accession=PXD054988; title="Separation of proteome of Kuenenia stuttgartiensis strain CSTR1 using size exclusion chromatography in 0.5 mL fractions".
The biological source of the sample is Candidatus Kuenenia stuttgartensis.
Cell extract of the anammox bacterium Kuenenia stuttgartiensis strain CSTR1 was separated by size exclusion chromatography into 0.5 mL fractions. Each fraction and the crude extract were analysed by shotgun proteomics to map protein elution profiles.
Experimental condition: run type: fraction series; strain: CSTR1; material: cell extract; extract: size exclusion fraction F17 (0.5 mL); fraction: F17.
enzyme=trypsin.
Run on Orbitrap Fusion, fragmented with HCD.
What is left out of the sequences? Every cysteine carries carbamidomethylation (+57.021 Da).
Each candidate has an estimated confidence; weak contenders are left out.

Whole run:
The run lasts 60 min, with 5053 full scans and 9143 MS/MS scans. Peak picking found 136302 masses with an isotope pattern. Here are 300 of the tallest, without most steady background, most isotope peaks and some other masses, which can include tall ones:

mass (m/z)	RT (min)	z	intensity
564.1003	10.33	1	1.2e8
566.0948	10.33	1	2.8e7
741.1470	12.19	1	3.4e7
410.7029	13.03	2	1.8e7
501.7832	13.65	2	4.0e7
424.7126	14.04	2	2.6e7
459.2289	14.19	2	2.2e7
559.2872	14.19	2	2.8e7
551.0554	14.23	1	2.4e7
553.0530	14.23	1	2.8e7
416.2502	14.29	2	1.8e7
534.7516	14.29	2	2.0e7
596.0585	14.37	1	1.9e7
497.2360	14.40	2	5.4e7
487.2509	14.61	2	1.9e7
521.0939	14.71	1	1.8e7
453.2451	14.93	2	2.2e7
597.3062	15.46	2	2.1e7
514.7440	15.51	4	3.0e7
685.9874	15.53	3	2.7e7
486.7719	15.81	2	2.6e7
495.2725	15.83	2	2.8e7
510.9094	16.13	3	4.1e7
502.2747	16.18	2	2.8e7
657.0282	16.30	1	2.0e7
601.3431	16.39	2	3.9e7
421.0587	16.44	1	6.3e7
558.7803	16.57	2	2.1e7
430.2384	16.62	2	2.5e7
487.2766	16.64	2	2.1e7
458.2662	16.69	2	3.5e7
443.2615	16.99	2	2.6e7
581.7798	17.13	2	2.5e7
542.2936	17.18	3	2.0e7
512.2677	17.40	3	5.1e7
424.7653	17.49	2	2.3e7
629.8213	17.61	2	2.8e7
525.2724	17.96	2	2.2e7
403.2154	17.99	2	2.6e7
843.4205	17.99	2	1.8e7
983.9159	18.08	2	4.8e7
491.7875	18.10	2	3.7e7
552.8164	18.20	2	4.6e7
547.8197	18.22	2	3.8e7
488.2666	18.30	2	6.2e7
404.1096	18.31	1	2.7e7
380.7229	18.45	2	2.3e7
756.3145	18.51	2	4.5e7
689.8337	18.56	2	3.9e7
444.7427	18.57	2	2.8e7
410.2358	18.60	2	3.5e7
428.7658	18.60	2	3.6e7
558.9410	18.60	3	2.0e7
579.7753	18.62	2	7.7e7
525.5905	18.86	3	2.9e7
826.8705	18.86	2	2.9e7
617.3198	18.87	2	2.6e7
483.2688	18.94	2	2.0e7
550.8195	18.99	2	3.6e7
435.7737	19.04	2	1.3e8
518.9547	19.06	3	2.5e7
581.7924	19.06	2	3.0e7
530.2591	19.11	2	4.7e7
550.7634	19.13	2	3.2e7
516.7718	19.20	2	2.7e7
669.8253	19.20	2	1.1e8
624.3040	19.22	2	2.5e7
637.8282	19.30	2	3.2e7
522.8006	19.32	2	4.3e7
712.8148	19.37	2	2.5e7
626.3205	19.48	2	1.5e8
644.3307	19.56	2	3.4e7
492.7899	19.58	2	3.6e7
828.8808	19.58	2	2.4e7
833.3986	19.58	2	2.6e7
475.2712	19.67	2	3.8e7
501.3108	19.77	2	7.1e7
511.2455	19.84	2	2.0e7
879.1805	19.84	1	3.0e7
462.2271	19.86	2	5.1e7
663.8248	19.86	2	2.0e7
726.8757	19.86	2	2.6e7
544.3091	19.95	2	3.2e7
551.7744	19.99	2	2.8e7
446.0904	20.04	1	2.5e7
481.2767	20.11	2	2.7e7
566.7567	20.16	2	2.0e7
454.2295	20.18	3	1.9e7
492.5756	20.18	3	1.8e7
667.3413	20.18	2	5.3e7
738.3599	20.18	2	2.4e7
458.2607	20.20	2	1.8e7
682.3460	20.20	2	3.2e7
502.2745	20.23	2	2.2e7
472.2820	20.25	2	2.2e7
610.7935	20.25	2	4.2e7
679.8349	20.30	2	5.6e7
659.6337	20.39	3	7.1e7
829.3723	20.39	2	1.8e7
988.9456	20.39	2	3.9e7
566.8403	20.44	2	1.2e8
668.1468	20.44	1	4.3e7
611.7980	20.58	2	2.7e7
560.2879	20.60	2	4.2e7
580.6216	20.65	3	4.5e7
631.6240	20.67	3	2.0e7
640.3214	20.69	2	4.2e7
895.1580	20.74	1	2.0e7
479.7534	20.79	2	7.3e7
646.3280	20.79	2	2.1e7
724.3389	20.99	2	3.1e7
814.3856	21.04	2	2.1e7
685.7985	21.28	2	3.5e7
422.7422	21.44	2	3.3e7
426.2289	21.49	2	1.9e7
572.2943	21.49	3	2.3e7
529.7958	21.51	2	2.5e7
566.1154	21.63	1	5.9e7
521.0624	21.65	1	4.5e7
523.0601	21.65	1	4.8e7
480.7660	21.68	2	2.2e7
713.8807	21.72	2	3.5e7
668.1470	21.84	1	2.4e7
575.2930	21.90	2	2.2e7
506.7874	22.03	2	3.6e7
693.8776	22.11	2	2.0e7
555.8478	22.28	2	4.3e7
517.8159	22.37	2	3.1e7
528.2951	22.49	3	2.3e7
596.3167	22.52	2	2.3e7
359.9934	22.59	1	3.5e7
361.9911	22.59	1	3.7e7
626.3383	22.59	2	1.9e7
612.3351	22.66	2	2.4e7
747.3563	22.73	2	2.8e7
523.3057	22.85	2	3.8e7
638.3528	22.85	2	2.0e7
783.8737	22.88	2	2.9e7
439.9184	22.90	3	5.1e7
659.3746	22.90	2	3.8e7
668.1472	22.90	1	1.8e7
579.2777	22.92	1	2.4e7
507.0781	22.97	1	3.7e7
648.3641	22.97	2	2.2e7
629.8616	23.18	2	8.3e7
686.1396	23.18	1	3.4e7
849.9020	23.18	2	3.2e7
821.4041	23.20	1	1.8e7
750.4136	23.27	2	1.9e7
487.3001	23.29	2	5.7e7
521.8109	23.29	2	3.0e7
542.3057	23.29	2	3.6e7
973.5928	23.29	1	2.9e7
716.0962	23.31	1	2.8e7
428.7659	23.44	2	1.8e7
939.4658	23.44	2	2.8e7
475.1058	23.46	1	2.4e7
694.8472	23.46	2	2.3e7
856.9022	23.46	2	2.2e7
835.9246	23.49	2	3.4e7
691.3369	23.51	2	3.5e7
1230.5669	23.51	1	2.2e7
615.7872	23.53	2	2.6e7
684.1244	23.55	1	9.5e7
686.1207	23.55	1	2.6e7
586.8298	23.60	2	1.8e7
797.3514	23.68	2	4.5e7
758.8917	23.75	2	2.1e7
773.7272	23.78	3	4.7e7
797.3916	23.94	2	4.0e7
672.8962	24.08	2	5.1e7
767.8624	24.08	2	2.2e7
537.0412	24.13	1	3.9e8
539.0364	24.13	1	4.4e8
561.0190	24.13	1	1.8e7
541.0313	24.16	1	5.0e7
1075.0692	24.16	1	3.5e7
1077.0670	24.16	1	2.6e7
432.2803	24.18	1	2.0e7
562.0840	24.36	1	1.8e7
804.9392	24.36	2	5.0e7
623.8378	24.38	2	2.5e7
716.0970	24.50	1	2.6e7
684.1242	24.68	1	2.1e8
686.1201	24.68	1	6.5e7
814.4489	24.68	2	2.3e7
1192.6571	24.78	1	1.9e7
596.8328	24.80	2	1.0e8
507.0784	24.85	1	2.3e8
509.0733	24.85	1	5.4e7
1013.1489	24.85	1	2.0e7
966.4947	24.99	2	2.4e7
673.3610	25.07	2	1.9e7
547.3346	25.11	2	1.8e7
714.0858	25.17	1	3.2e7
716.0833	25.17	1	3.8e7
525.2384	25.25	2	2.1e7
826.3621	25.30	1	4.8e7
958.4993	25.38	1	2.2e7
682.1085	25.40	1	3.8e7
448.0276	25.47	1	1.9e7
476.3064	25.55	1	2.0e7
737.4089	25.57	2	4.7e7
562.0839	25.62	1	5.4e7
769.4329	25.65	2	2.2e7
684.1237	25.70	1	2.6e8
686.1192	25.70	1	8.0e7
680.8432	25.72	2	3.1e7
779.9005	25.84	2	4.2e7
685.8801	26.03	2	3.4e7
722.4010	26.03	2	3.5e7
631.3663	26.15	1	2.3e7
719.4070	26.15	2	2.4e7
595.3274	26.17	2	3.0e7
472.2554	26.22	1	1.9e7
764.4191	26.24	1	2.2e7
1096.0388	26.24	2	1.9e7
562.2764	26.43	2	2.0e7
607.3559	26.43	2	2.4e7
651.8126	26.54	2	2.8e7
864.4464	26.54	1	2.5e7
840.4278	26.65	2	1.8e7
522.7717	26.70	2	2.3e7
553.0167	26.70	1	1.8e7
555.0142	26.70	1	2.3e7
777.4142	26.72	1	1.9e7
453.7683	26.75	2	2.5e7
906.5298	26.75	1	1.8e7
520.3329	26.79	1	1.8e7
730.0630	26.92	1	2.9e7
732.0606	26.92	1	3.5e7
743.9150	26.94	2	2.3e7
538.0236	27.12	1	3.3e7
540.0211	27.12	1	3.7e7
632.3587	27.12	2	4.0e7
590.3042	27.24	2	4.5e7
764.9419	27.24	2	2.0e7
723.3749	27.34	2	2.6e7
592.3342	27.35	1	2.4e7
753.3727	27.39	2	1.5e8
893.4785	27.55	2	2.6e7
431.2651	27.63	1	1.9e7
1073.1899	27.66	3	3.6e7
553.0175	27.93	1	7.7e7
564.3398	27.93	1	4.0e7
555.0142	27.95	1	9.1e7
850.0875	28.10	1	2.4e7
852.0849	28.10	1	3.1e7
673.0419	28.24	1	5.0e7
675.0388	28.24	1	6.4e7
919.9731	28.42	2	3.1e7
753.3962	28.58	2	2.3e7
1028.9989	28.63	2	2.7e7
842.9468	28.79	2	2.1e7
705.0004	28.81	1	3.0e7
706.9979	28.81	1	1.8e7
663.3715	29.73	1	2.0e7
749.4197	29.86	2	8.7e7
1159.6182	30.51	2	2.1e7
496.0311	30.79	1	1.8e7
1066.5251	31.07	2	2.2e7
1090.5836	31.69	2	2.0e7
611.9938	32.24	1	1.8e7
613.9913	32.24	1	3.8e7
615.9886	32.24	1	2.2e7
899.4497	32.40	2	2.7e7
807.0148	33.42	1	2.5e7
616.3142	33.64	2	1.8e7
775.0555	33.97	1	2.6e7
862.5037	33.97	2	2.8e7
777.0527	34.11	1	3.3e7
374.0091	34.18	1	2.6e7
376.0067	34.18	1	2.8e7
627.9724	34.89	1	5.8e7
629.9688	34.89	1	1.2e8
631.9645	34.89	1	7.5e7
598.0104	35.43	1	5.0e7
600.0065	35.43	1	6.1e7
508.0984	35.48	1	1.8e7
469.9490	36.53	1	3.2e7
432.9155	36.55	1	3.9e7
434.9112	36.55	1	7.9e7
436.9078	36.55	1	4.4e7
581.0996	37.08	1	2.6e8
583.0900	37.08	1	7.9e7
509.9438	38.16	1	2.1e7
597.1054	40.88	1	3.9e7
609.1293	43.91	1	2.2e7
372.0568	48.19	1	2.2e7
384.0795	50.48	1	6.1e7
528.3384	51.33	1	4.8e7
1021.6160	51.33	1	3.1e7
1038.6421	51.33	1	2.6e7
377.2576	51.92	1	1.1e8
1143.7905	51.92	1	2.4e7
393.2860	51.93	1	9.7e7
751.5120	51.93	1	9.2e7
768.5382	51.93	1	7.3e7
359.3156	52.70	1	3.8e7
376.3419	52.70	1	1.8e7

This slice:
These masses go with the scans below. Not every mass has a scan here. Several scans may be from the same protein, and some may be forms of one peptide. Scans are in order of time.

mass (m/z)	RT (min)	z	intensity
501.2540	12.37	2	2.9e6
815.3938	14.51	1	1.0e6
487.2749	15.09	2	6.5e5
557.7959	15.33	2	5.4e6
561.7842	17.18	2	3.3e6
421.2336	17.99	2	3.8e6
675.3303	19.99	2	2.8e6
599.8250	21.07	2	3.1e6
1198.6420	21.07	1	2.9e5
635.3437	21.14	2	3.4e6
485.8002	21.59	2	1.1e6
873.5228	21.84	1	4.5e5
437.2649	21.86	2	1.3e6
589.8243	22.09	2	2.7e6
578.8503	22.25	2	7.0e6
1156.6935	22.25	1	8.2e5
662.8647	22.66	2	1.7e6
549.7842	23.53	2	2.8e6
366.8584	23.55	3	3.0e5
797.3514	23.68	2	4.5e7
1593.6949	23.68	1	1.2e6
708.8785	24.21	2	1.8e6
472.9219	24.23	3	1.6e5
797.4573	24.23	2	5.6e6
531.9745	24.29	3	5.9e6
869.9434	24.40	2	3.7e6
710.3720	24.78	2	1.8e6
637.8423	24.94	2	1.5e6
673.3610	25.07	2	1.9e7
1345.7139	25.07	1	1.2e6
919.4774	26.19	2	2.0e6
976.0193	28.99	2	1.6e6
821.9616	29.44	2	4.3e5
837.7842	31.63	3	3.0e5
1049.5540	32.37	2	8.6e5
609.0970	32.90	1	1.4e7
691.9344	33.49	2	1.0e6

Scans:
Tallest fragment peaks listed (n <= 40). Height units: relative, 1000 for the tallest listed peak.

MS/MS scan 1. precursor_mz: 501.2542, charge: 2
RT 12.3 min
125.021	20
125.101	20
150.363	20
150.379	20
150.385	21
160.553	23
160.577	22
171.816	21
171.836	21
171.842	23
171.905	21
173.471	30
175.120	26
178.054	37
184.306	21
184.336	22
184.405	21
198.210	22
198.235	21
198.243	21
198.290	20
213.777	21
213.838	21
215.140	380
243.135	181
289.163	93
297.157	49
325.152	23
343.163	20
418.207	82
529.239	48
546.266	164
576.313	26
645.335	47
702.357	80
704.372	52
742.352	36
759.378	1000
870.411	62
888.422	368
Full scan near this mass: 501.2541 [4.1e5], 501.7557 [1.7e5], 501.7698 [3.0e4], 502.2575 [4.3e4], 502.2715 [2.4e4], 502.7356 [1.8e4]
Peptide: IEGGVQEGGR
Conf.: very strong, 99%
Peaks accounted for: 175.120 (y1); 215.140 (a2); 243.135 (b2); 289.163 (y3); 343.163 (internal EGGV); 418.207 (y4); 529.239 (y5-NH3); 546.266 (y5); 645.335 (y6); 702.357 (y7); 742.352 (y8-NH3); 759.378 (y8); 870.411 (y9-H2O); 888.422 (y9)

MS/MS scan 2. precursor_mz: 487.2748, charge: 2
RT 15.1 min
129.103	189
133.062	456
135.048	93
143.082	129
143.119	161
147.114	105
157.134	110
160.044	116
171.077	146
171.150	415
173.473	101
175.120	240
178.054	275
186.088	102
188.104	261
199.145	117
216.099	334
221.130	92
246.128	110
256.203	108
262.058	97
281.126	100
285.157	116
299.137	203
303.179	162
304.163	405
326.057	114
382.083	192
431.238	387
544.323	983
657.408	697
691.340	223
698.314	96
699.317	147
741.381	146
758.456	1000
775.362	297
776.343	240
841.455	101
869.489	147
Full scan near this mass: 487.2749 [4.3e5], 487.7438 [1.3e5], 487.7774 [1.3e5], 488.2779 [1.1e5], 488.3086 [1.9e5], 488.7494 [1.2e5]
Peptide: NTTIIQGAR
Conf.: very strong, 99%
Peaks accounted for: 175.120 (y1); 186.088 (internal QG); 188.104 (a2); 216.099 (b2); 299.137 (b3-H2O); 303.179 (y3); 431.238 (y4); 544.323 (y5); 657.408 (y6); 758.456 (y7)

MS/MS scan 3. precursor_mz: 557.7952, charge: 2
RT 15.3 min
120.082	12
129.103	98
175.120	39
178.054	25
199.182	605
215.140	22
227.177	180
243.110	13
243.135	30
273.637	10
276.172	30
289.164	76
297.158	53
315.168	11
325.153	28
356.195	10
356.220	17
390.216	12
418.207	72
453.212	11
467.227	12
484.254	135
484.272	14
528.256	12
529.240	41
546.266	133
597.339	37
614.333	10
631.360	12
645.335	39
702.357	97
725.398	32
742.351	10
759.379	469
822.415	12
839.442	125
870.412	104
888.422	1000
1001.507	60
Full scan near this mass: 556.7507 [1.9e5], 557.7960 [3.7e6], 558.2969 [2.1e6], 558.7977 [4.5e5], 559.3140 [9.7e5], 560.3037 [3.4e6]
Against scan 1, this peptide measures about 113.08 Da heavier. Recurring here: that scan's y1, y3, y4, y5, y6, y7, y8 and y9. Moved by the same mass: that scan's b2 to 356.220 (b3 here).
Peptide: LIEGGVQEGGR
Conf.: very strong, 99%
Peaks accounted for: 175.120 (y1); 199.182 (a2); 215.140 (internal IE-CO); 227.177 (b2); 243.135 (internal IE); 273.637 (y5(2+)); 289.164 (y3); 356.220 (b3); 418.207 (y4); 528.256 (y5-H2O); 529.240 (y5-NH3); 546.266 (y5); 645.335 (y6); 702.357 (y7); 742.351 (y8-NH3); 759.379 (y8); 870.412 (y9-H2O); 888.422 (y9); 1001.507 (y10)

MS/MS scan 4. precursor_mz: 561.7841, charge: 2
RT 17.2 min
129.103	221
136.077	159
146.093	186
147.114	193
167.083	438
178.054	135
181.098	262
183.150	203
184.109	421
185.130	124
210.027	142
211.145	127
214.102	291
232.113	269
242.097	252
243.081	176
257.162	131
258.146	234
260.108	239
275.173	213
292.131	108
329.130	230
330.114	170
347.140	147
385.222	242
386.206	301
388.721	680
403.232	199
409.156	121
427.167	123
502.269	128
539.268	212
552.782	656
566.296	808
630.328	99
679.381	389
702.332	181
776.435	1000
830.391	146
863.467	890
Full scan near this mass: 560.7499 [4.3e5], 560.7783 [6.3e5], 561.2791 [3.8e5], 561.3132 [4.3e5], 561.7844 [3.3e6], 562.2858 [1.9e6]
Peptide: QMSPLYQQK
Conf.: very strong, 99%
Peaks accounted for: 129.103 (y1-H2O); 136.077 (immonium Y); 147.114 (y1); 183.150 (internal PL-CO); 211.145 (internal PL); 232.113 (a2); 242.097 (b2-H2O); 243.081 (b2-NH3); 257.162 (y2-H2O); 258.146 (y2-NH3); 260.108 (b2); 275.173 (y2); 292.131 (internal YQ); 329.130 (b3-H2O); 330.114 (b3-NH3); 347.140 (b3); 385.222 (y3-H2O); 386.206 (y3-NH3); 388.721 (y6(2+)); 403.232 (y3); 427.167 (b4-NH3); 502.269 (internal PLYQ); 539.268 (b5-H2O); 552.782 (precursor-H2O(2+)); 566.296 (y4); 630.328 (internal PLYQQ); 679.381 (y5); 702.332 (b6-H2O); 776.435 (y6); 830.391 (b7-H2O); 863.467 (y7)

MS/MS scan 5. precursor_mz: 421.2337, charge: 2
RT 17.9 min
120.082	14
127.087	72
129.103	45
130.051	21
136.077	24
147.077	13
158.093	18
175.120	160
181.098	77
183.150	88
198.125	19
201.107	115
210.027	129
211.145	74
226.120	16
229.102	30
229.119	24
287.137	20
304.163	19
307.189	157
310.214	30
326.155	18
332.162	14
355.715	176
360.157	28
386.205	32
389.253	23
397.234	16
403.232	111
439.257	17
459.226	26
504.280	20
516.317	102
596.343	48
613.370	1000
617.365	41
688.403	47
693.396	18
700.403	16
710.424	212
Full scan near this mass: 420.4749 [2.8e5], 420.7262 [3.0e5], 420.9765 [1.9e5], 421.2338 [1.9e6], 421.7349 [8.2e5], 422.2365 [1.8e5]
Peptide: MPPIVER
Conf.: very strong, 99%
Peaks accounted for: 158.093 (y1-NH3); 175.120 (y1); 183.150 (internal PI-CO); 201.107 (a2); 211.145 (internal PI); 229.102 (b2); 229.119 (internal VE); 287.137 (y2-NH3); 304.163 (y2); 307.189 (y5(2+)); 310.214 (internal PIV); 326.155 (b3); 355.715 (y6(2+)); 386.205 (y3-NH3); 403.232 (y3); 439.257 (internal PIVE); 516.317 (y4); 596.343 (y5-NH3); 613.370 (y5); 693.396 (y6-NH3); 710.424 (y6)

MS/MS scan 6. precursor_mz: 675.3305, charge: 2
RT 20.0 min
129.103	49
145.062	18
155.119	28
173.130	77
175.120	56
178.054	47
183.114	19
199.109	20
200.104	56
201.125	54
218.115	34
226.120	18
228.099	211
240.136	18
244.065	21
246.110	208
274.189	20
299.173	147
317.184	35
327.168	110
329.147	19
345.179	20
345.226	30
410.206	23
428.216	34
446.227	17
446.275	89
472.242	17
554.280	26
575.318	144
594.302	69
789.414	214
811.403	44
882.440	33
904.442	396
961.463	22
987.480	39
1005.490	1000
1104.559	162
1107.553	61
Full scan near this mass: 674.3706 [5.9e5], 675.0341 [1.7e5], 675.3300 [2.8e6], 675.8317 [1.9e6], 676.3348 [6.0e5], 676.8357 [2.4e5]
Peptide: SGTVTDDVETAVR
Conf.: very strong, 99%
Peaks accounted for: 145.062 (b2); 173.130 (internal TV-CO); 175.120 (y1); 183.114 (internal TV-H2O); 201.125 (internal TV); 218.115 (a3); 228.099 (b3-H2O); 246.110 (b3); 274.189 (y2); 317.184 (a4); 327.168 (b4-H2O); 345.179 (b4); 345.226 (y3); 428.216 (b5-H2O); 446.227 (b5); 446.275 (y4); 575.318 (y5); 594.302 (y11-H2O(2+)); 789.414 (y7); 904.442 (y8); 987.480 (y9-H2O); 1005.490 (y9); 1104.559 (y10)

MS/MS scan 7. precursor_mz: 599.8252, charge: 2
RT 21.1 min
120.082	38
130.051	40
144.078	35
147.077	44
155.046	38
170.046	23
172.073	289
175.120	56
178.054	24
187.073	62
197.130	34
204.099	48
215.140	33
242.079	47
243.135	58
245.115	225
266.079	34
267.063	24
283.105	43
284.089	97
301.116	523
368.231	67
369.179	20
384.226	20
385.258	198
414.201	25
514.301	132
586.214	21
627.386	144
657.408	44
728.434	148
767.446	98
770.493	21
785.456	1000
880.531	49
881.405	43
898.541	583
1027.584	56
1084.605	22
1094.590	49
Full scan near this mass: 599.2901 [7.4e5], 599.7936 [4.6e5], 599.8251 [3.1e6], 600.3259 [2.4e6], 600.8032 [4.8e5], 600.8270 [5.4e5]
Peptide: NGEIGTIEPIR
Conf.: very strong, 99%
Peaks accounted for: 144.078 (a2); 155.046 (b2-NH3); 172.073 (b2); 175.120 (y1); 187.073 (internal GE); 197.130 (internal TI-H2O); 215.140 (internal TI); 243.135 (internal EI); 283.105 (b3-H2O); 284.089 (b3-NH3); 301.116 (b3); 368.231 (y3-NH3); 384.226 (y7-H2O(2+)); 385.258 (y3); 414.201 (b4); 514.301 (y4); 627.386 (y5); 728.434 (y6); 767.446 (y7-H2O); 785.456 (y7); 880.531 (y8-H2O); 898.541 (y8); 1027.584 (y9); 1084.605 (y10)

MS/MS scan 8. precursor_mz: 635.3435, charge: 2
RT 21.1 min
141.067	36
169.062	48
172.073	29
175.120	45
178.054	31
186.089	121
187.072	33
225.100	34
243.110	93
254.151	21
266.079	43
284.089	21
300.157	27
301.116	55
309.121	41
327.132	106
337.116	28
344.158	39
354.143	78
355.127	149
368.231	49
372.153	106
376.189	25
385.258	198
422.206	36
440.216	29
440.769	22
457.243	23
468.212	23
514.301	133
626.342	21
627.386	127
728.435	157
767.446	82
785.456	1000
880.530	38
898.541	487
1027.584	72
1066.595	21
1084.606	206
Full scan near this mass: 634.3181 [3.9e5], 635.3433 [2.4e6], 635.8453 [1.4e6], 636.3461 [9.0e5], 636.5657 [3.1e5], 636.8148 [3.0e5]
Relative to scan 7, the neutral mass is about 71.04 Da heavier. Recurring here: that scan's y3, y4, y5, y6, y7, y8, y9 and y10. Shifted by that mass: scan 7's b2 to 243.110 (b3 here), b3 to 372.153 (b4 here).
Peptide: ANGEIGTIEPIR
Conf.: very strong, 99%
Peaks accounted for: 169.062 (b2-NH3); 172.073 (internal NG); 175.120 (y1); 186.089 (b2); 187.072 (internal GE); 225.100 (b3-H2O); 243.110 (b3); 300.157 (internal GEI); 301.116 (internal NGE); 344.158 (a4); 354.143 (b4-H2O); 355.127 (b4-NH3); 368.231 (y3-NH3); 372.153 (b4); 385.258 (y3); 440.769 (y8-H2O(2+)); 468.212 (b5-NH3); 514.301 (y4); 626.342 (precursor-H2O(2+)); 627.386 (y5); 728.435 (y6); 767.446 (y7-H2O); 785.456 (y7); 880.530 (y8-H2O); 898.541 (y8); 1027.584 (y9); 1066.595 (y10-H2O); 1084.606 (y10)

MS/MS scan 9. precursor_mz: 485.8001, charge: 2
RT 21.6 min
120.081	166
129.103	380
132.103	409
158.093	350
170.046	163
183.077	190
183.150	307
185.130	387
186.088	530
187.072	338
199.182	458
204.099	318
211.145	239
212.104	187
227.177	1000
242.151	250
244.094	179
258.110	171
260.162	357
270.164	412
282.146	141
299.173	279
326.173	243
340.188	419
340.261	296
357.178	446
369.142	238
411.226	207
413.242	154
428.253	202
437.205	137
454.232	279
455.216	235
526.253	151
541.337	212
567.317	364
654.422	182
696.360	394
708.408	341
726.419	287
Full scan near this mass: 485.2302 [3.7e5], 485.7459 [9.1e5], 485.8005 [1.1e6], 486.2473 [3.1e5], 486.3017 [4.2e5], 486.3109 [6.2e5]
Peptide: NAIKPTTIL
Conf.: very strong, 98%
Peaks accounted for: 132.103 (y1); 158.093 (a2); 186.088 (b2); 227.177 (y2-H2O); 282.146 (b3-NH3); 299.173 (b3); 413.242 (internal PTTI); 428.253 (internal KPTT); 654.422 (y6-H2O); 708.408 (b7-H2O); 726.419 (b7)

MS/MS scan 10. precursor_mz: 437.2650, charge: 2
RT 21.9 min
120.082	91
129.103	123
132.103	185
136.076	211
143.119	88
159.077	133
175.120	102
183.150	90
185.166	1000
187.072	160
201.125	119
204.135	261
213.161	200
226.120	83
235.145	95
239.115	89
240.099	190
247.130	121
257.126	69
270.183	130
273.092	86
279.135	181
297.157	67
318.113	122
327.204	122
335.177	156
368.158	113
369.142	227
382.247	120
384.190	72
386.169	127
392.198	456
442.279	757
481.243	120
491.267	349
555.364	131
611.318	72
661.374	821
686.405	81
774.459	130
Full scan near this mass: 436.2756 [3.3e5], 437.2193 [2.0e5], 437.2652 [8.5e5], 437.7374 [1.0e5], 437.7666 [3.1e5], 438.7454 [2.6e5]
Peptide: VIGIVGMGK
Conf.: very strong, 99%
Peaks accounted for: 129.103 (y1-H2O); 185.166 (a2); 204.135 (y2); 213.161 (b2); 270.183 (b3); 327.204 (internal GIVG); 335.177 (y3); 392.198 (y4); 491.267 (y5); 661.374 (y7); 774.459 (y8)

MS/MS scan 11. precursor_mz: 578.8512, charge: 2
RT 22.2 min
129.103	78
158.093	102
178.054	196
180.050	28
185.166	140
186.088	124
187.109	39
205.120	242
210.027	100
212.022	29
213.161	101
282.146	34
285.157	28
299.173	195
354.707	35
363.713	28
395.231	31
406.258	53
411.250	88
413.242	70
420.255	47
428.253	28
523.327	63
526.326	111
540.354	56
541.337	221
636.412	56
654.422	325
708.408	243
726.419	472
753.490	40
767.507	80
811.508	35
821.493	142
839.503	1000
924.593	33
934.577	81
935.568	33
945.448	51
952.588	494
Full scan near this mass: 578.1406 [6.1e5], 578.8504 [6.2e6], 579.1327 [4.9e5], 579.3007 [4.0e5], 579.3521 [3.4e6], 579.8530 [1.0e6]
Compared with scan 9, the neutral mass is about 186.10 Da heavier. Recurring here: that scan's b2, b3 and b7.
Peptide: NAIKPTTILVS
Conf.: very strong, 99%
Peaks accounted for: 158.093 (a2); 185.166 (internal LV-CO); 186.088 (b2); 187.109 (y2-H2O); 205.120 (y2); 213.161 (internal LV); 282.146 (b3-NH3); 299.173 (b3); 354.707 (b7-H2O(2+)); 363.713 (b7(2+)); 411.250 (b8-H2O(2+)); 413.242 (internal PTTI); 420.255 (b8(2+)); 428.253 (internal KPTT); 526.326 (b10(2+)); 708.408 (b7-H2O); 726.419 (b7); 811.508 (a8); 821.493 (b8-H2O); 839.503 (b8); 924.593 (a9); 934.577 (b9-H2O); 935.568 (b9-NH3); 952.588 (b9)

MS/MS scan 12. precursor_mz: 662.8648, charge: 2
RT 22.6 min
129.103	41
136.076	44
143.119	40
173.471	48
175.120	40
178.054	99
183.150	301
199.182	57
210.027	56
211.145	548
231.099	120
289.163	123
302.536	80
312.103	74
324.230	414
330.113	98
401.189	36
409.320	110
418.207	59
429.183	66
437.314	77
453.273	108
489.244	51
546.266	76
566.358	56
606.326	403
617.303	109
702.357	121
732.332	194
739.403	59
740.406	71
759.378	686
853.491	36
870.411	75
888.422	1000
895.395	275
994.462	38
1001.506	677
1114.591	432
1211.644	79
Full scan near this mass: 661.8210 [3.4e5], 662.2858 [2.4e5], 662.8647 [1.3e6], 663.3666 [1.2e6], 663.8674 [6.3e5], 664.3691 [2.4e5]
Compared with scan 3, this peptide measures about 210.14 Da heavier. Recurring here: that scan's y1, y3, y4, y5, y7, y8, y9 and y10. Shifted by that mass: that scan's b2 to 437.314 (b4 here), b3 to 566.358 (b5 here).
Peptide: LPLIEGGVQEGGR
Conf.: very strong, 99%
Peaks accounted for: 175.120 (y1); 183.150 (a2); 211.145 (b2); 289.163 (y3); 324.230 (b3); 409.320 (a4); 418.207 (y4); 437.314 (b4); 453.273 (internal PLIE); 546.266 (y5); 566.358 (b5); 606.326 (y12(2+)); 702.357 (y7); 759.378 (y8); 870.411 (y9-H2O); 888.422 (y9); 1001.506 (y10); 1114.591 (y11); 1211.644 (y12)

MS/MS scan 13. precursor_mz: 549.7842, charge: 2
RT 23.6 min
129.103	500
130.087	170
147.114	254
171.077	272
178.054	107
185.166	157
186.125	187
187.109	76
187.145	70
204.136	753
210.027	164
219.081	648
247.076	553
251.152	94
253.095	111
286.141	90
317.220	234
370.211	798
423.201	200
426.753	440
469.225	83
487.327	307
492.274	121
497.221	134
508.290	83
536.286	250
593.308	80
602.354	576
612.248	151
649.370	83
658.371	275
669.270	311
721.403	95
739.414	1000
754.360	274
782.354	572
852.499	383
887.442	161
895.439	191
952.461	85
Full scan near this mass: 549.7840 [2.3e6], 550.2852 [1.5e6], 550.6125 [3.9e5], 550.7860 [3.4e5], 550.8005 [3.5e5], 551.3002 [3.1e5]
Peptide: DMLHDGLLGK
Conf.: very strong, 99%
Peaks accounted for: 129.103 (y1-H2O); 130.087 (y1-NH3); 147.114 (y1); 186.125 (y2-H2O); 187.109 (y2-NH3); 204.136 (y2); 219.081 (a2); 247.076 (b2); 251.152 (internal LH); 253.095 (internal HD); 286.141 (internal DGL); 317.220 (y3); 370.211 (y7(2+)); 423.201 (internal LHDG); 426.753 (y8(2+)); 469.225 (a4); 487.327 (y5); 492.274 (y9(2+)); 497.221 (b4); 602.354 (y6); 612.248 (b5); 669.270 (b6); 721.403 (y7-H2O); 739.414 (y7); 754.360 (a7); 782.354 (b7); 852.499 (y8); 895.439 (b8); 952.461 (b9)

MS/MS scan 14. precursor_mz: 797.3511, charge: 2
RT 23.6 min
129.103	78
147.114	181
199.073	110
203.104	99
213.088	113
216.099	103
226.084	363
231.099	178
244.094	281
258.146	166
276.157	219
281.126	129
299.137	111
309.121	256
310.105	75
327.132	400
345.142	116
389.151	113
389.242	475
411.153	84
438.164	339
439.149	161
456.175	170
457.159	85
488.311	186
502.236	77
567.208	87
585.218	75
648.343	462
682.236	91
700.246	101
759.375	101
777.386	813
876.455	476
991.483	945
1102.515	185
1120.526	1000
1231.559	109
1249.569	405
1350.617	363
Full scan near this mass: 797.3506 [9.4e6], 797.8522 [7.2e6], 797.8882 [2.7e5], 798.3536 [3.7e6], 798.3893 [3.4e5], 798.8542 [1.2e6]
Peptide: ENTEEDVECVLEK
Conf.: very strong, 99%
Peaks accounted for: 129.103 (y1-H2O); 147.114 (y1); 203.104 (internal TE-CO); 213.088 (internal TE-H2O); 216.099 (a2); 226.084 (b2-H2O); 231.099 (internal TE); 244.094 (b2); 258.146 (y2-H2O); 276.157 (y2); 327.132 (b3-H2O); 345.142 (b3); 389.151 (internal VEC); 389.242 (y3); 456.175 (b4-H2O); 457.159 (b4-NH3); 488.311 (y4); 502.236 (internal ECVL); 585.218 (b5-H2O); 648.343 (y5); 700.246 (b6-H2O); 759.375 (y6-H2O); 777.386 (y6); 876.455 (y7); 991.483 (y8); 1102.515 (y9-H2O); 1120.526 (y9); 1231.559 (y10-H2O); 1249.569 (y10); 1350.617 (y11)

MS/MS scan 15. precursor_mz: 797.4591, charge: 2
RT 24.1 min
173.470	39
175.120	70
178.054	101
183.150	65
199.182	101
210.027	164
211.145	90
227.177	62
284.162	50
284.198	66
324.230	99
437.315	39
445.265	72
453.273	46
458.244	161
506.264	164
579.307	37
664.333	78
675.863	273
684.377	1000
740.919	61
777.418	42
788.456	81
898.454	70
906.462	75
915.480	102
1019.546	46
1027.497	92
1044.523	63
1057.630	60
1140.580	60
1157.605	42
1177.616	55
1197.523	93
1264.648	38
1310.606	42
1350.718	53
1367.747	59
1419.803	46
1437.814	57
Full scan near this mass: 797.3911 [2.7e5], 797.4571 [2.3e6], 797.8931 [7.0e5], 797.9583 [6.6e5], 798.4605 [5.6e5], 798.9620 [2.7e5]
Compared with scan 12, this peptide measures about 269.19 Da heavier. The peaks in common include scan 12's y1. Shifted by that mass, divided by the ion's charge: that scan's y9 to 1157.605 (y11 here), y12(2+) to 740.919 (y14(2+) here).
Peptide: LLPLIEGGVQEGGRR
Conf.: very strong, 99%
Peaks accounted for: 175.120 (y1); 183.150 (internal LP-CO); 199.182 (a2); 211.145 (internal LP); 227.177 (b2); 324.230 (b3); 437.315 (b4); 445.265 (y4); 453.273 (internal PLIE); 458.244 (y9(2+)); 579.307 (y11(2+)); 675.863 (y13-NH3(2+)); 684.377 (y13(2+)); 740.919 (y14(2+)); 788.456 (precursor-H2O(2+)); 898.454 (y9-NH3); 915.480 (y9); 1027.497 (y10-NH3); 1044.523 (y10); 1140.580 (y11-NH3); 1157.605 (y11); 1350.718 (y13-NH3); 1367.747 (y13); 1419.803 (b14)

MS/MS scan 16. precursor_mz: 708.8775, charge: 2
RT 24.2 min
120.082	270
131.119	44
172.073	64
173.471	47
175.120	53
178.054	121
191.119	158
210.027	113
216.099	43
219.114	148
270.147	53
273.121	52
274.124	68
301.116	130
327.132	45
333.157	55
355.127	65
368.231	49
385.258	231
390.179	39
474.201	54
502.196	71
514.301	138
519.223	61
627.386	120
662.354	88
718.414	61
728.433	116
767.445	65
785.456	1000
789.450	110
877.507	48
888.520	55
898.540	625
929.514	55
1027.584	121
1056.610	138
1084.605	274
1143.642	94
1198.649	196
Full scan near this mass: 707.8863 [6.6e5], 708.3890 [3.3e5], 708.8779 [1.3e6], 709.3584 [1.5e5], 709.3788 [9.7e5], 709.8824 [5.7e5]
Relative to scan 8, this peptide measures about 147.07 Da heavier. Shared peaks include scan 8's y3, y4, y5, y6, y7, y8, y9 and y10. Moved by the same mass: that scan's b2 to 333.157 (b3 here), b3 to 390.179 (b4 here), b4 to 519.223 (b5 here).
Peptide: FANGEIGTIEPIR
Conf.: very strong, 99%
Peaks accounted for: 120.082 (immonium F); 172.073 (internal NG); 175.120 (y1); 191.119 (a2); 219.114 (b2); 301.116 (internal NGE); 333.157 (b3); 368.231 (y3-NH3); 385.258 (y3); 390.179 (b4); 502.196 (b5-NH3); 514.301 (y4); 519.223 (b5); 627.386 (y5); 728.433 (y6); 767.445 (y7-H2O); 785.456 (y7); 898.540 (y8); 1027.584 (y9); 1084.605 (y10); 1198.649 (y11)

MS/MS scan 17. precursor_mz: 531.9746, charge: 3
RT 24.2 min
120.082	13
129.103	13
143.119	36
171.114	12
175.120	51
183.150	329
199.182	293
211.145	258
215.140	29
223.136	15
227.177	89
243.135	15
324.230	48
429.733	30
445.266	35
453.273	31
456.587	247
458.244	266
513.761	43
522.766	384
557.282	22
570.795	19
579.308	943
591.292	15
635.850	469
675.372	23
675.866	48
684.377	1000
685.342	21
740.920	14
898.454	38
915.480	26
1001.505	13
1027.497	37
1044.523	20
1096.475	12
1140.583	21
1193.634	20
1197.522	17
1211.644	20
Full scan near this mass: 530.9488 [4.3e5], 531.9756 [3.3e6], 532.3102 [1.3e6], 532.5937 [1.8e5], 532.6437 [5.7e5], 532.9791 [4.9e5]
Same neutral mass as scan 15, at another charge and at about the same time. Shared peaks include scan 15's y1, y4, y9, y9(2+), y10, y11(2+), y13(2+) and y14(2+).
Peptide: LLPLIEGGVQEGGRR
Conf.: very strong, 99%
Peaks accounted for: 175.120 (y1); 183.150 (internal LP-CO); 199.182 (a2); 211.145 (internal LP); 215.140 (internal IE-CO); 223.136 (y4(2+)); 227.177 (b2); 243.135 (internal IE); 324.230 (b3); 429.733 (y8(2+)); 445.266 (y4); 453.273 (internal PLIE); 456.587 (y13(3+)); 458.244 (y9(2+)); 513.761 (y10-H2O(2+)); 522.766 (y10(2+)); 557.282 (y5-NH3); 570.795 (y11-NH3(2+)); 579.308 (y11(2+)); 635.850 (y12(2+)); 675.372 (y13-H2O(2+)); 675.866 (y13-NH3(2+)); 684.377 (y13(2+)); 685.342 (y6-NH3); 740.920 (y14(2+)); 898.454 (y9-NH3); 915.480 (y9); 1027.497 (y10-NH3); 1044.523 (y10); 1140.583 (y11-NH3)

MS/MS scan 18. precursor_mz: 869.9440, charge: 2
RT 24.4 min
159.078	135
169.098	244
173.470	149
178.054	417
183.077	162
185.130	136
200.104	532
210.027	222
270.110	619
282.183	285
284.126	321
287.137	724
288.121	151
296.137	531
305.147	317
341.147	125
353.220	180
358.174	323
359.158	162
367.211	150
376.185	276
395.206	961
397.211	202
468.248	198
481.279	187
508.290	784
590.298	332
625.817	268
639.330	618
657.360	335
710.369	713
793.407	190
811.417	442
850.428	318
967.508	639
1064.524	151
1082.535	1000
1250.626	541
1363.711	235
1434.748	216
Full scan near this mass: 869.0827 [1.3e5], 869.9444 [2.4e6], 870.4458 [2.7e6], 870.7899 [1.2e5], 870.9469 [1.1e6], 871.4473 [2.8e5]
Peptide: ASHVIMATGVDPALAQGT
Conf.: very strong, 99%
Peaks accounted for: 159.078 (b2); 169.098 (internal PA); 185.130 (internal AL); 200.104 (internal AQ); 282.183 (internal PAL); 284.126 (internal DPA); 287.137 (y3-H2O); 288.121 (y3-NH3); 296.137 (b3); 305.147 (y3); 353.220 (internal PALA); 358.174 (y4-H2O); 359.158 (y4-NH3); 367.211 (a4); 376.185 (y4); 395.206 (b4); 397.211 (internal DPAL); 481.279 (internal PALAQ); 508.290 (b5); 590.298 (b12(2+)); 625.817 (b13(2+)); 639.330 (b6); 657.360 (y7); 710.369 (b7); 793.407 (b8-H2O); 811.417 (b8); 850.428 (b9-H2O); 967.508 (b10); 1064.524 (b11-H2O); 1082.535 (b11); 1250.626 (b13); 1363.711 (b14); 1434.748 (b15)

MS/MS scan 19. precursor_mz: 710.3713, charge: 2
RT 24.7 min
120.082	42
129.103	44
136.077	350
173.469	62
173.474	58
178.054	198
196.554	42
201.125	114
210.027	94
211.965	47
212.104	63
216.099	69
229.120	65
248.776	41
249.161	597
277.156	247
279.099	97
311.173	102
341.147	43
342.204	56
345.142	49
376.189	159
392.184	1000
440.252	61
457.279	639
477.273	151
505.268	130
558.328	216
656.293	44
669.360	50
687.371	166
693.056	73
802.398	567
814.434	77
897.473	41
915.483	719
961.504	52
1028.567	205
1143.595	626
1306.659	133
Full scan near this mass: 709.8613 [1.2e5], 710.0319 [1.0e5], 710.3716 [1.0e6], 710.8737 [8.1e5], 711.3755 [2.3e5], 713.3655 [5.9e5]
Peptide: IYDIIDETPNVK
Conf.: very strong, 99%
Peaks accounted for: 129.103 (y1-H2O); 136.077 (immonium Y); 201.125 (internal DI-CO); 212.104 (internal PN); 229.120 (internal DI); 249.161 (a2); 277.156 (b2); 279.099 (internal YD); 311.173 (internal PNV); 342.204 (internal DII); 392.184 (b3); 440.252 (y4-NH3); 457.279 (y4); 477.273 (a4); 505.268 (b4); 558.328 (y5); 669.360 (y6-H2O); 687.371 (y6); 802.398 (y7); 897.473 (y8-H2O); 915.483 (y8); 1028.567 (y9); 1143.595 (y10); 1306.659 (y11)

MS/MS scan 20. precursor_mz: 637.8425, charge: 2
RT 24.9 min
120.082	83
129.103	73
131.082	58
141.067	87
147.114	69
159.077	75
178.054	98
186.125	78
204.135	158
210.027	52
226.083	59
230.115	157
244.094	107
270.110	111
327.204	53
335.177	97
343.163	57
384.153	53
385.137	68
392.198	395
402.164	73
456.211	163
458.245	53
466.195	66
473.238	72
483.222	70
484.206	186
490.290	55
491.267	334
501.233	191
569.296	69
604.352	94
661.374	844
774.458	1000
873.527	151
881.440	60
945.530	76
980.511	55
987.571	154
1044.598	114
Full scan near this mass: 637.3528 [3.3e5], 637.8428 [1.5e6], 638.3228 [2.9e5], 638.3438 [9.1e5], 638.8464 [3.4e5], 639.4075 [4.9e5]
Relative to scan 10, this peptide measures about 401.15 Da heavier. Recurring here: that scan's y2, y3, y4, y5, y7 and y8.
Peptide: GTENVIGIVGMGK
Conf.: very strong, 99%
Peaks accounted for: 129.103 (y1-H2O); 131.082 (a2); 141.067 (b2-H2O); 147.114 (y1); 159.077 (b2); 186.125 (y2-H2O); 204.135 (y2); 226.083 (internal EN-H2O); 244.094 (internal EN); 270.110 (b3-H2O); 327.204 (internal NVI); 335.177 (y3); 343.163 (internal ENV); 384.153 (b4-H2O); 385.137 (b4-NH3); 392.198 (y4); 402.164 (b4); 473.238 (a5); 483.222 (b5-H2O); 484.206 (b5-NH3); 491.267 (y5); 501.233 (b5); 604.352 (y6); 661.374 (y7); 774.458 (y8); 873.527 (y9); 987.571 (y10)

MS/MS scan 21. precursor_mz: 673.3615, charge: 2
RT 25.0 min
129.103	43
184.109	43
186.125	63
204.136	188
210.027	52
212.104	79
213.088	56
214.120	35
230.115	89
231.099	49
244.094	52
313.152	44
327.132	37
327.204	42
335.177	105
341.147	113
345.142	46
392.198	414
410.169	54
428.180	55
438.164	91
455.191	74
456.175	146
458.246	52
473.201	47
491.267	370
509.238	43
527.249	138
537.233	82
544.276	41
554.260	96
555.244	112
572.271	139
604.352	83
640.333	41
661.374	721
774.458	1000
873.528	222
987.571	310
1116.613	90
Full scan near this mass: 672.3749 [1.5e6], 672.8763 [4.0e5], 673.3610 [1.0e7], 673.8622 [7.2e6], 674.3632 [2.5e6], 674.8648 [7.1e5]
Against scan 20, this peptide measures about 71.04 Da heavier. Recurring here: that scan's y3, y4, y5, y6, y7, y8, y9 and y10. Shifted by that mass: that scan's b2 to 230.115 (b3 here), b4 to 473.201 (b5 here), b5 to 572.271 (b6 here).
Peptide: AGTENVIGIVGMGK
Conf.: very strong, 99%
Peaks accounted for: 129.103 (y1-H2O); 186.125 (y2-H2O); 204.136 (y2); 212.104 (b3-H2O); 213.088 (internal TE-H2O); 214.120 (internal NV); 230.115 (b3); 231.099 (internal TE); 244.094 (internal EN); 327.132 (internal TEN-H2O); 327.204 (internal NVI); 335.177 (y3); 341.147 (b4-H2O); 345.142 (internal TEN); 392.198 (y4); 455.191 (b5-H2O); 456.175 (b5-NH3); 473.201 (b5); 491.267 (y5); 544.276 (a6); 554.260 (b6-H2O); 555.244 (b6-NH3); 572.271 (b6); 604.352 (y6); 661.374 (y7); 774.458 (y8); 873.528 (y9); 987.571 (y10); 1116.613 (y11)

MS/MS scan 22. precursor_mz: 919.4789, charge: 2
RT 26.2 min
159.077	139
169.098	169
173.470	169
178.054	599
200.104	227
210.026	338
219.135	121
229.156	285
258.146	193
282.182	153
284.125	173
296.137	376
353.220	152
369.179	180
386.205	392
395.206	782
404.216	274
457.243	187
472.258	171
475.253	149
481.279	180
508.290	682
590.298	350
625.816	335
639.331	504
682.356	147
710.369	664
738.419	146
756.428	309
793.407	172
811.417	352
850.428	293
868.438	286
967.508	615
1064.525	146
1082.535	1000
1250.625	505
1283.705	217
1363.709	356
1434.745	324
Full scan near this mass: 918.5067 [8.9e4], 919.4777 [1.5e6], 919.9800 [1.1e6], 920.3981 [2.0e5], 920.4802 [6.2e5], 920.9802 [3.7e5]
Compared with scan 18, the neutral mass is about 99.07 Da heavier. The peaks in common include that scan's b8, b10, b11, b12(2+), b13, b13(2+), b14 and b15. Shifted by that mass: scan 18's y3 to 404.216 (y4 here), y4 to 475.253 (y5 here), y7 to 756.428 (y8 here).
Peptide: ASHVIMATGVDPALAQGTV
Conf.: very strong, 99%
Peaks accounted for: 159.077 (b2); 169.098 (internal PA); 200.104 (internal AQ); 219.135 (y2); 258.146 (y3-H2O); 282.182 (internal PAL); 284.125 (internal DPA); 296.137 (b3); 353.220 (internal PALA); 369.179 (internal GVDP); 386.205 (y4-H2O); 395.206 (b4); 404.216 (y4); 457.243 (y5-H2O); 475.253 (y5); 481.279 (internal PALAQ); 508.290 (b5); 590.298 (b12(2+)); 625.816 (b13(2+)); 639.331 (b6); 682.356 (b14(2+)); 710.369 (b7); 738.419 (y8-H2O); 756.428 (y8); 793.407 (b8-H2O); 811.417 (b8); 850.428 (b9-H2O); 868.438 (b9); 967.508 (b10); 1064.525 (b11-H2O); 1082.535 (b11); 1250.625 (b13); 1363.709 (b14); 1434.745 (b15)

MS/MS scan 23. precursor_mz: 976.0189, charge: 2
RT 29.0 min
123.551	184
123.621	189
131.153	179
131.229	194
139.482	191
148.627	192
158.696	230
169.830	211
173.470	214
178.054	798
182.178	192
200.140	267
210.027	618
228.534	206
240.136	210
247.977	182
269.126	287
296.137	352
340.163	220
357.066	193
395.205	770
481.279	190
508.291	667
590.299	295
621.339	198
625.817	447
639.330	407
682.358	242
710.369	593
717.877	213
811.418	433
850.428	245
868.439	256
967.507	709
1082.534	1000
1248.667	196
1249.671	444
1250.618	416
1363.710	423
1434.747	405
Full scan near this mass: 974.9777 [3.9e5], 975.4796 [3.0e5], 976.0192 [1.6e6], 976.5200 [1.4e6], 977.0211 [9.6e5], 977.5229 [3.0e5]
Compared with scan 22, the neutral mass is about 113.08 Da heavier. Shared peaks include that scan's b10, b11, b12(2+), b13, b13(2+), b14, b14(2+) and b15.
Peptide: ASHVIMATGVDPALAQGTVL
Conf.: very strong, 99%
Peaks accounted for: 296.137 (b3); 395.205 (b4); 481.279 (internal PALAQ); 508.291 (b5); 590.299 (b12(2+)); 625.817 (b13(2+)); 639.330 (b6); 682.358 (b14(2+)); 710.369 (b7); 717.877 (b15(2+)); 811.418 (b8); 850.428 (b9-H2O); 868.439 (b9); 967.507 (b10); 1082.534 (b11); 1250.618 (b13); 1363.710 (b14); 1434.747 (b15)

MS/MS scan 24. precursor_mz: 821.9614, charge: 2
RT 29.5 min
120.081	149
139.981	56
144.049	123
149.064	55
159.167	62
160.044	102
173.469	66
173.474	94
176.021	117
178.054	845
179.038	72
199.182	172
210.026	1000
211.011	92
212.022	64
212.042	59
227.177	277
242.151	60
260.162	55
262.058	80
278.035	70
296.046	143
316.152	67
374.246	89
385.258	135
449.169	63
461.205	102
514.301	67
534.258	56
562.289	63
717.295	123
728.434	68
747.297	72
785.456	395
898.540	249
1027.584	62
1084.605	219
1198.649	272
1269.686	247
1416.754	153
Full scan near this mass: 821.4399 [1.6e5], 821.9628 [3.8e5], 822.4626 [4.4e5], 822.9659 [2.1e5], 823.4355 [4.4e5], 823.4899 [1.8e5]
Compared with scan 16, the neutral mass is about 226.17 Da heavier. Recurring here: scan 16's y3, y4, y6, y7, y8, y9, y10 and y11.
Peptide: ILFANGEIGTIEPIR
Conf.: very strong, 99%
Peaks accounted for: 120.081 (immonium F); 199.182 (a2); 227.177 (b2); 374.246 (b3); 385.258 (y3); 514.301 (y4); 728.434 (y6); 785.456 (y7); 898.540 (y8); 1027.584 (y9); 1084.605 (y10); 1198.649 (y11); 1269.686 (y12); 1416.754 (y13)

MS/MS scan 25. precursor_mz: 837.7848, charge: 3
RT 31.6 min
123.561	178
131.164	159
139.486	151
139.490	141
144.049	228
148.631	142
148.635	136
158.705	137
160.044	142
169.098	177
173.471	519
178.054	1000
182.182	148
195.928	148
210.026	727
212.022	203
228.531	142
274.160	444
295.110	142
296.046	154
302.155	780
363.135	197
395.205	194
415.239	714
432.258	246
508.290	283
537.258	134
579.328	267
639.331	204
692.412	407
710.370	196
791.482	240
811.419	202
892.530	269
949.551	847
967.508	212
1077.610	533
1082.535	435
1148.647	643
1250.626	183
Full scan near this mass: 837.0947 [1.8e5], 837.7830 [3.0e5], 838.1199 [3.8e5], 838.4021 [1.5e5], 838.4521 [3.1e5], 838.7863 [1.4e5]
Against scan 23, this peptide measures about 560.31 Da heavier. Shared peaks include scan 23's b4, b5, b6, b7, b8, b10, b11 and b13.
Peptide: ASHVIMATGVDPALAQGTVLFSIGR
Conf.: very strong, 99%
Peaks accounted for: 169.098 (internal PA); 395.205 (b4); 415.239 (internal VIMA); 432.258 (y4); 508.290 (b5); 579.328 (y5); 639.331 (b6); 692.412 (y6); 710.370 (b7); 791.482 (y7); 811.419 (b8); 892.530 (y8); 949.551 (y9); 967.508 (b10); 1077.610 (y10); 1082.535 (b11); 1148.647 (y11); 1250.626 (b13)

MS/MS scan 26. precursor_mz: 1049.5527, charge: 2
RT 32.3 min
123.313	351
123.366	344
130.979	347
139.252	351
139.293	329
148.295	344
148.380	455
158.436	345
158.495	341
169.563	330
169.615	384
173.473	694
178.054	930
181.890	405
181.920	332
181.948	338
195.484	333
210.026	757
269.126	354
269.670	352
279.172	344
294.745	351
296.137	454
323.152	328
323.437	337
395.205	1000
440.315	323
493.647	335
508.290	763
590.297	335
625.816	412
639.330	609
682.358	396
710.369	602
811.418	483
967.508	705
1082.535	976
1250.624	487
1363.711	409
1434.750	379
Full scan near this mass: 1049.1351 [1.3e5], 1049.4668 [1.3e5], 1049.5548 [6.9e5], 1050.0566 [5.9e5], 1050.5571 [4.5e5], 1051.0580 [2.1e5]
Relative to scan 23, the neutral mass is about 147.07 Da heavier. Shared peaks include scan 23's b10, b11, b12(2+), b13, b13(2+), b14, b14(2+) and b15.
Peptide: ASHVIMATGVDPALAQGTVLF
Conf.: very strong, 99%
Peaks accounted for: 279.172 (y2); 296.137 (b3); 395.205 (b4); 508.290 (b5); 590.297 (b12(2+)); 625.816 (b13(2+)); 639.330 (b6); 682.358 (b14(2+)); 710.369 (b7); 811.418 (b8); 967.508 (b10); 1082.535 (b11); 1250.624 (b13); 1363.711 (b14); 1434.750 (b15)

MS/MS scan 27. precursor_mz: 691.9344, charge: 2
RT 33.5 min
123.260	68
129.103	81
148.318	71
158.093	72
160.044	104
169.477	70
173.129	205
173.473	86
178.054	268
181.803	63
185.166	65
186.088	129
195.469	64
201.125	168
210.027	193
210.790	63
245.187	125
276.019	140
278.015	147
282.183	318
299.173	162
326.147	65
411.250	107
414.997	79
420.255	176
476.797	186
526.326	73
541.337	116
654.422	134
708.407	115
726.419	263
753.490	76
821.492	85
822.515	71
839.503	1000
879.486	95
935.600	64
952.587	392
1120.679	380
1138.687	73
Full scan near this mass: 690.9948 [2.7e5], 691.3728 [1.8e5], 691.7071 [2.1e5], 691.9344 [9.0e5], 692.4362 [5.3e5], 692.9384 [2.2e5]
Compared with scan 11, the neutral mass is about 226.17 Da heavier. The peaks in common include scan 11's b2, b3, b7, b8, b8(2+), b9 and b10(2+). Moved by the same mass, divided by the ion's charge: that scan's b7(2+) to 476.797 (b9(2+) here).
Peptide: NAIKPTTILVSIL
Conf.: very strong, 99%
Peaks accounted for: 158.093 (a2); 173.129 (internal SI-CO); 186.088 (b2); 201.125 (internal SI); 245.187 (y2); 299.173 (b3); 411.250 (b8-H2O(2+)); 420.255 (b8(2+)); 476.797 (b9(2+)); 526.326 (b10(2+)); 708.407 (b7-H2O); 726.419 (b7); 821.492 (b8-H2O); 839.503 (b8); 952.587 (b9); 1120.679 (b11-H2O); 1138.687 (b11)

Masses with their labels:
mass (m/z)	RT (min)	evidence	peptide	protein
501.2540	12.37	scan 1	IEGGVQEGGR	cysteine desulfurase (A0A2C9CFH5)
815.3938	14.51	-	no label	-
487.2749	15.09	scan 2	NTTIIQGAR	pyrK
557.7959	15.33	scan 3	LIEGGVQEGGR	cysteine desulfurase (A0A2C9CFH5)
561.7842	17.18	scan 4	QMSPLYQQK	cysteine desulfurase (A0A2C9CFH5)
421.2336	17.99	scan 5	MPPIVER	cysteine desulfurase (A0A2C9CFH5)
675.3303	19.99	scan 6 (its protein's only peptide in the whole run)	SGTVTDDVETAVR	rplA (rests on one peptide)
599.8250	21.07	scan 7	NGEIGTIEPIR	cysteine desulfurase (A0A2C9CFH5)
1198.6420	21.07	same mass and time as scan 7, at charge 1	NGEIGTIEPIR	cysteine desulfurase (A0A2C9CFH5)
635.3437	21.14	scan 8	ANGEIGTIEPIR	cysteine desulfurase (A0A2C9CFH5)
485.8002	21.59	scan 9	NAIKPTTIL	cysteine desulfurase (A0A2C9CFH5)
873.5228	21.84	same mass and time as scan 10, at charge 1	VIGIVGMGK	cysteine desulfurase (A0A2C9CFH5)
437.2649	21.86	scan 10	VIGIVGMGK	cysteine desulfurase (A0A2C9CFH5)
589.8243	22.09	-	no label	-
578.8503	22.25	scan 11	NAIKPTTILVS	cysteine desulfurase (A0A2C9CFH5)
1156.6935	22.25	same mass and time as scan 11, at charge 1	NAIKPTTILVS	cysteine desulfurase (A0A2C9CFH5)
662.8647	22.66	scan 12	LPLIEGGVQEGGR	cysteine desulfurase (A0A2C9CFH5)
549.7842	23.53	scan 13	DMLHDGLLGK	cysteine desulfurase (A0A2C9CFH5)
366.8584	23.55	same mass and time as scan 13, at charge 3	DMLHDGLLGK	cysteine desulfurase (A0A2C9CFH5)
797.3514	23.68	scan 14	ENTEEDVECVLEK	cysteine desulfurase (A0A2C9CFH5)
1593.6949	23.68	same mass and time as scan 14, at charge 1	ENTEEDVECVLEK	cysteine desulfurase (A0A2C9CFH5)
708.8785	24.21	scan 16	FANGEIGTIEPIR	cysteine desulfurase (A0A2C9CFH5)
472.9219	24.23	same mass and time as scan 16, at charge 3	FANGEIGTIEPIR	cysteine desulfurase (A0A2C9CFH5)
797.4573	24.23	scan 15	LLPLIEGGVQEGGRR	cysteine desulfurase (A0A2C9CFH5)
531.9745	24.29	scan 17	LLPLIEGGVQEGGRR	cysteine desulfurase (A0A2C9CFH5)
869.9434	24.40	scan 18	ASHVIMATGVDPALAQGT	cysteine desulfurase (A0A2C9CFH5)
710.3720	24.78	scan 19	IYDIIDETPNVK	pyrK
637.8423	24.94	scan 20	GTENVIGIVGMGK	cysteine desulfurase (A0A2C9CFH5)
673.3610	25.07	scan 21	AGTENVIGIVGMGK	cysteine desulfurase (A0A2C9CFH5)
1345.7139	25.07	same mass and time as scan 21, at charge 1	AGTENVIGIVGMGK	cysteine desulfurase (A0A2C9CFH5)
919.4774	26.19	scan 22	ASHVIMATGVDPALAQGTV	cysteine desulfurase (A0A2C9CFH5)
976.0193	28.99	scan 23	ASHVIMATGVDPALAQGTVL	cysteine desulfurase (A0A2C9CFH5)
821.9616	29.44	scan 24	ILFANGEIGTIEPIR	cysteine desulfurase (A0A2C9CFH5)
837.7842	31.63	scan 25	ASHVIMATGVDPALAQGTVLFSIGR	cysteine desulfurase (A0A2C9CFH5)
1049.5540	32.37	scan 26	ASHVIMATGVDPALAQGTVLF	cysteine desulfurase (A0A2C9CFH5)
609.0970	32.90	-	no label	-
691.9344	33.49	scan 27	NAIKPTTILVSIL	cysteine desulfurase (A0A2C9CFH5)

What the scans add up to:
- Scans 1, 3, 4, 5, 7, 8, 9, 10, 11, 12, 13, 14, 15, 16, 17, 18, 20, 21, 22, 23, 24, 25, 26 and 27: 23 peptides of cysteine desulfurase (nifS_2, A0A2C9CFH5, Kuenenia stuttgartiensis). These scans cover residues 135-160, 220-248, 269-278, 332-376 and 379-387 of its 387 residues.
- Scans 2 and 19: 2 peptides of Putative dihydroorotate dehydrogenase B (NAD(+)), electron transfer subunit (pyrK, Q1Q4L4, Kuenenia stuttgartiensis). These scans cover residues 10-21 and 122-130 of its 255 residues.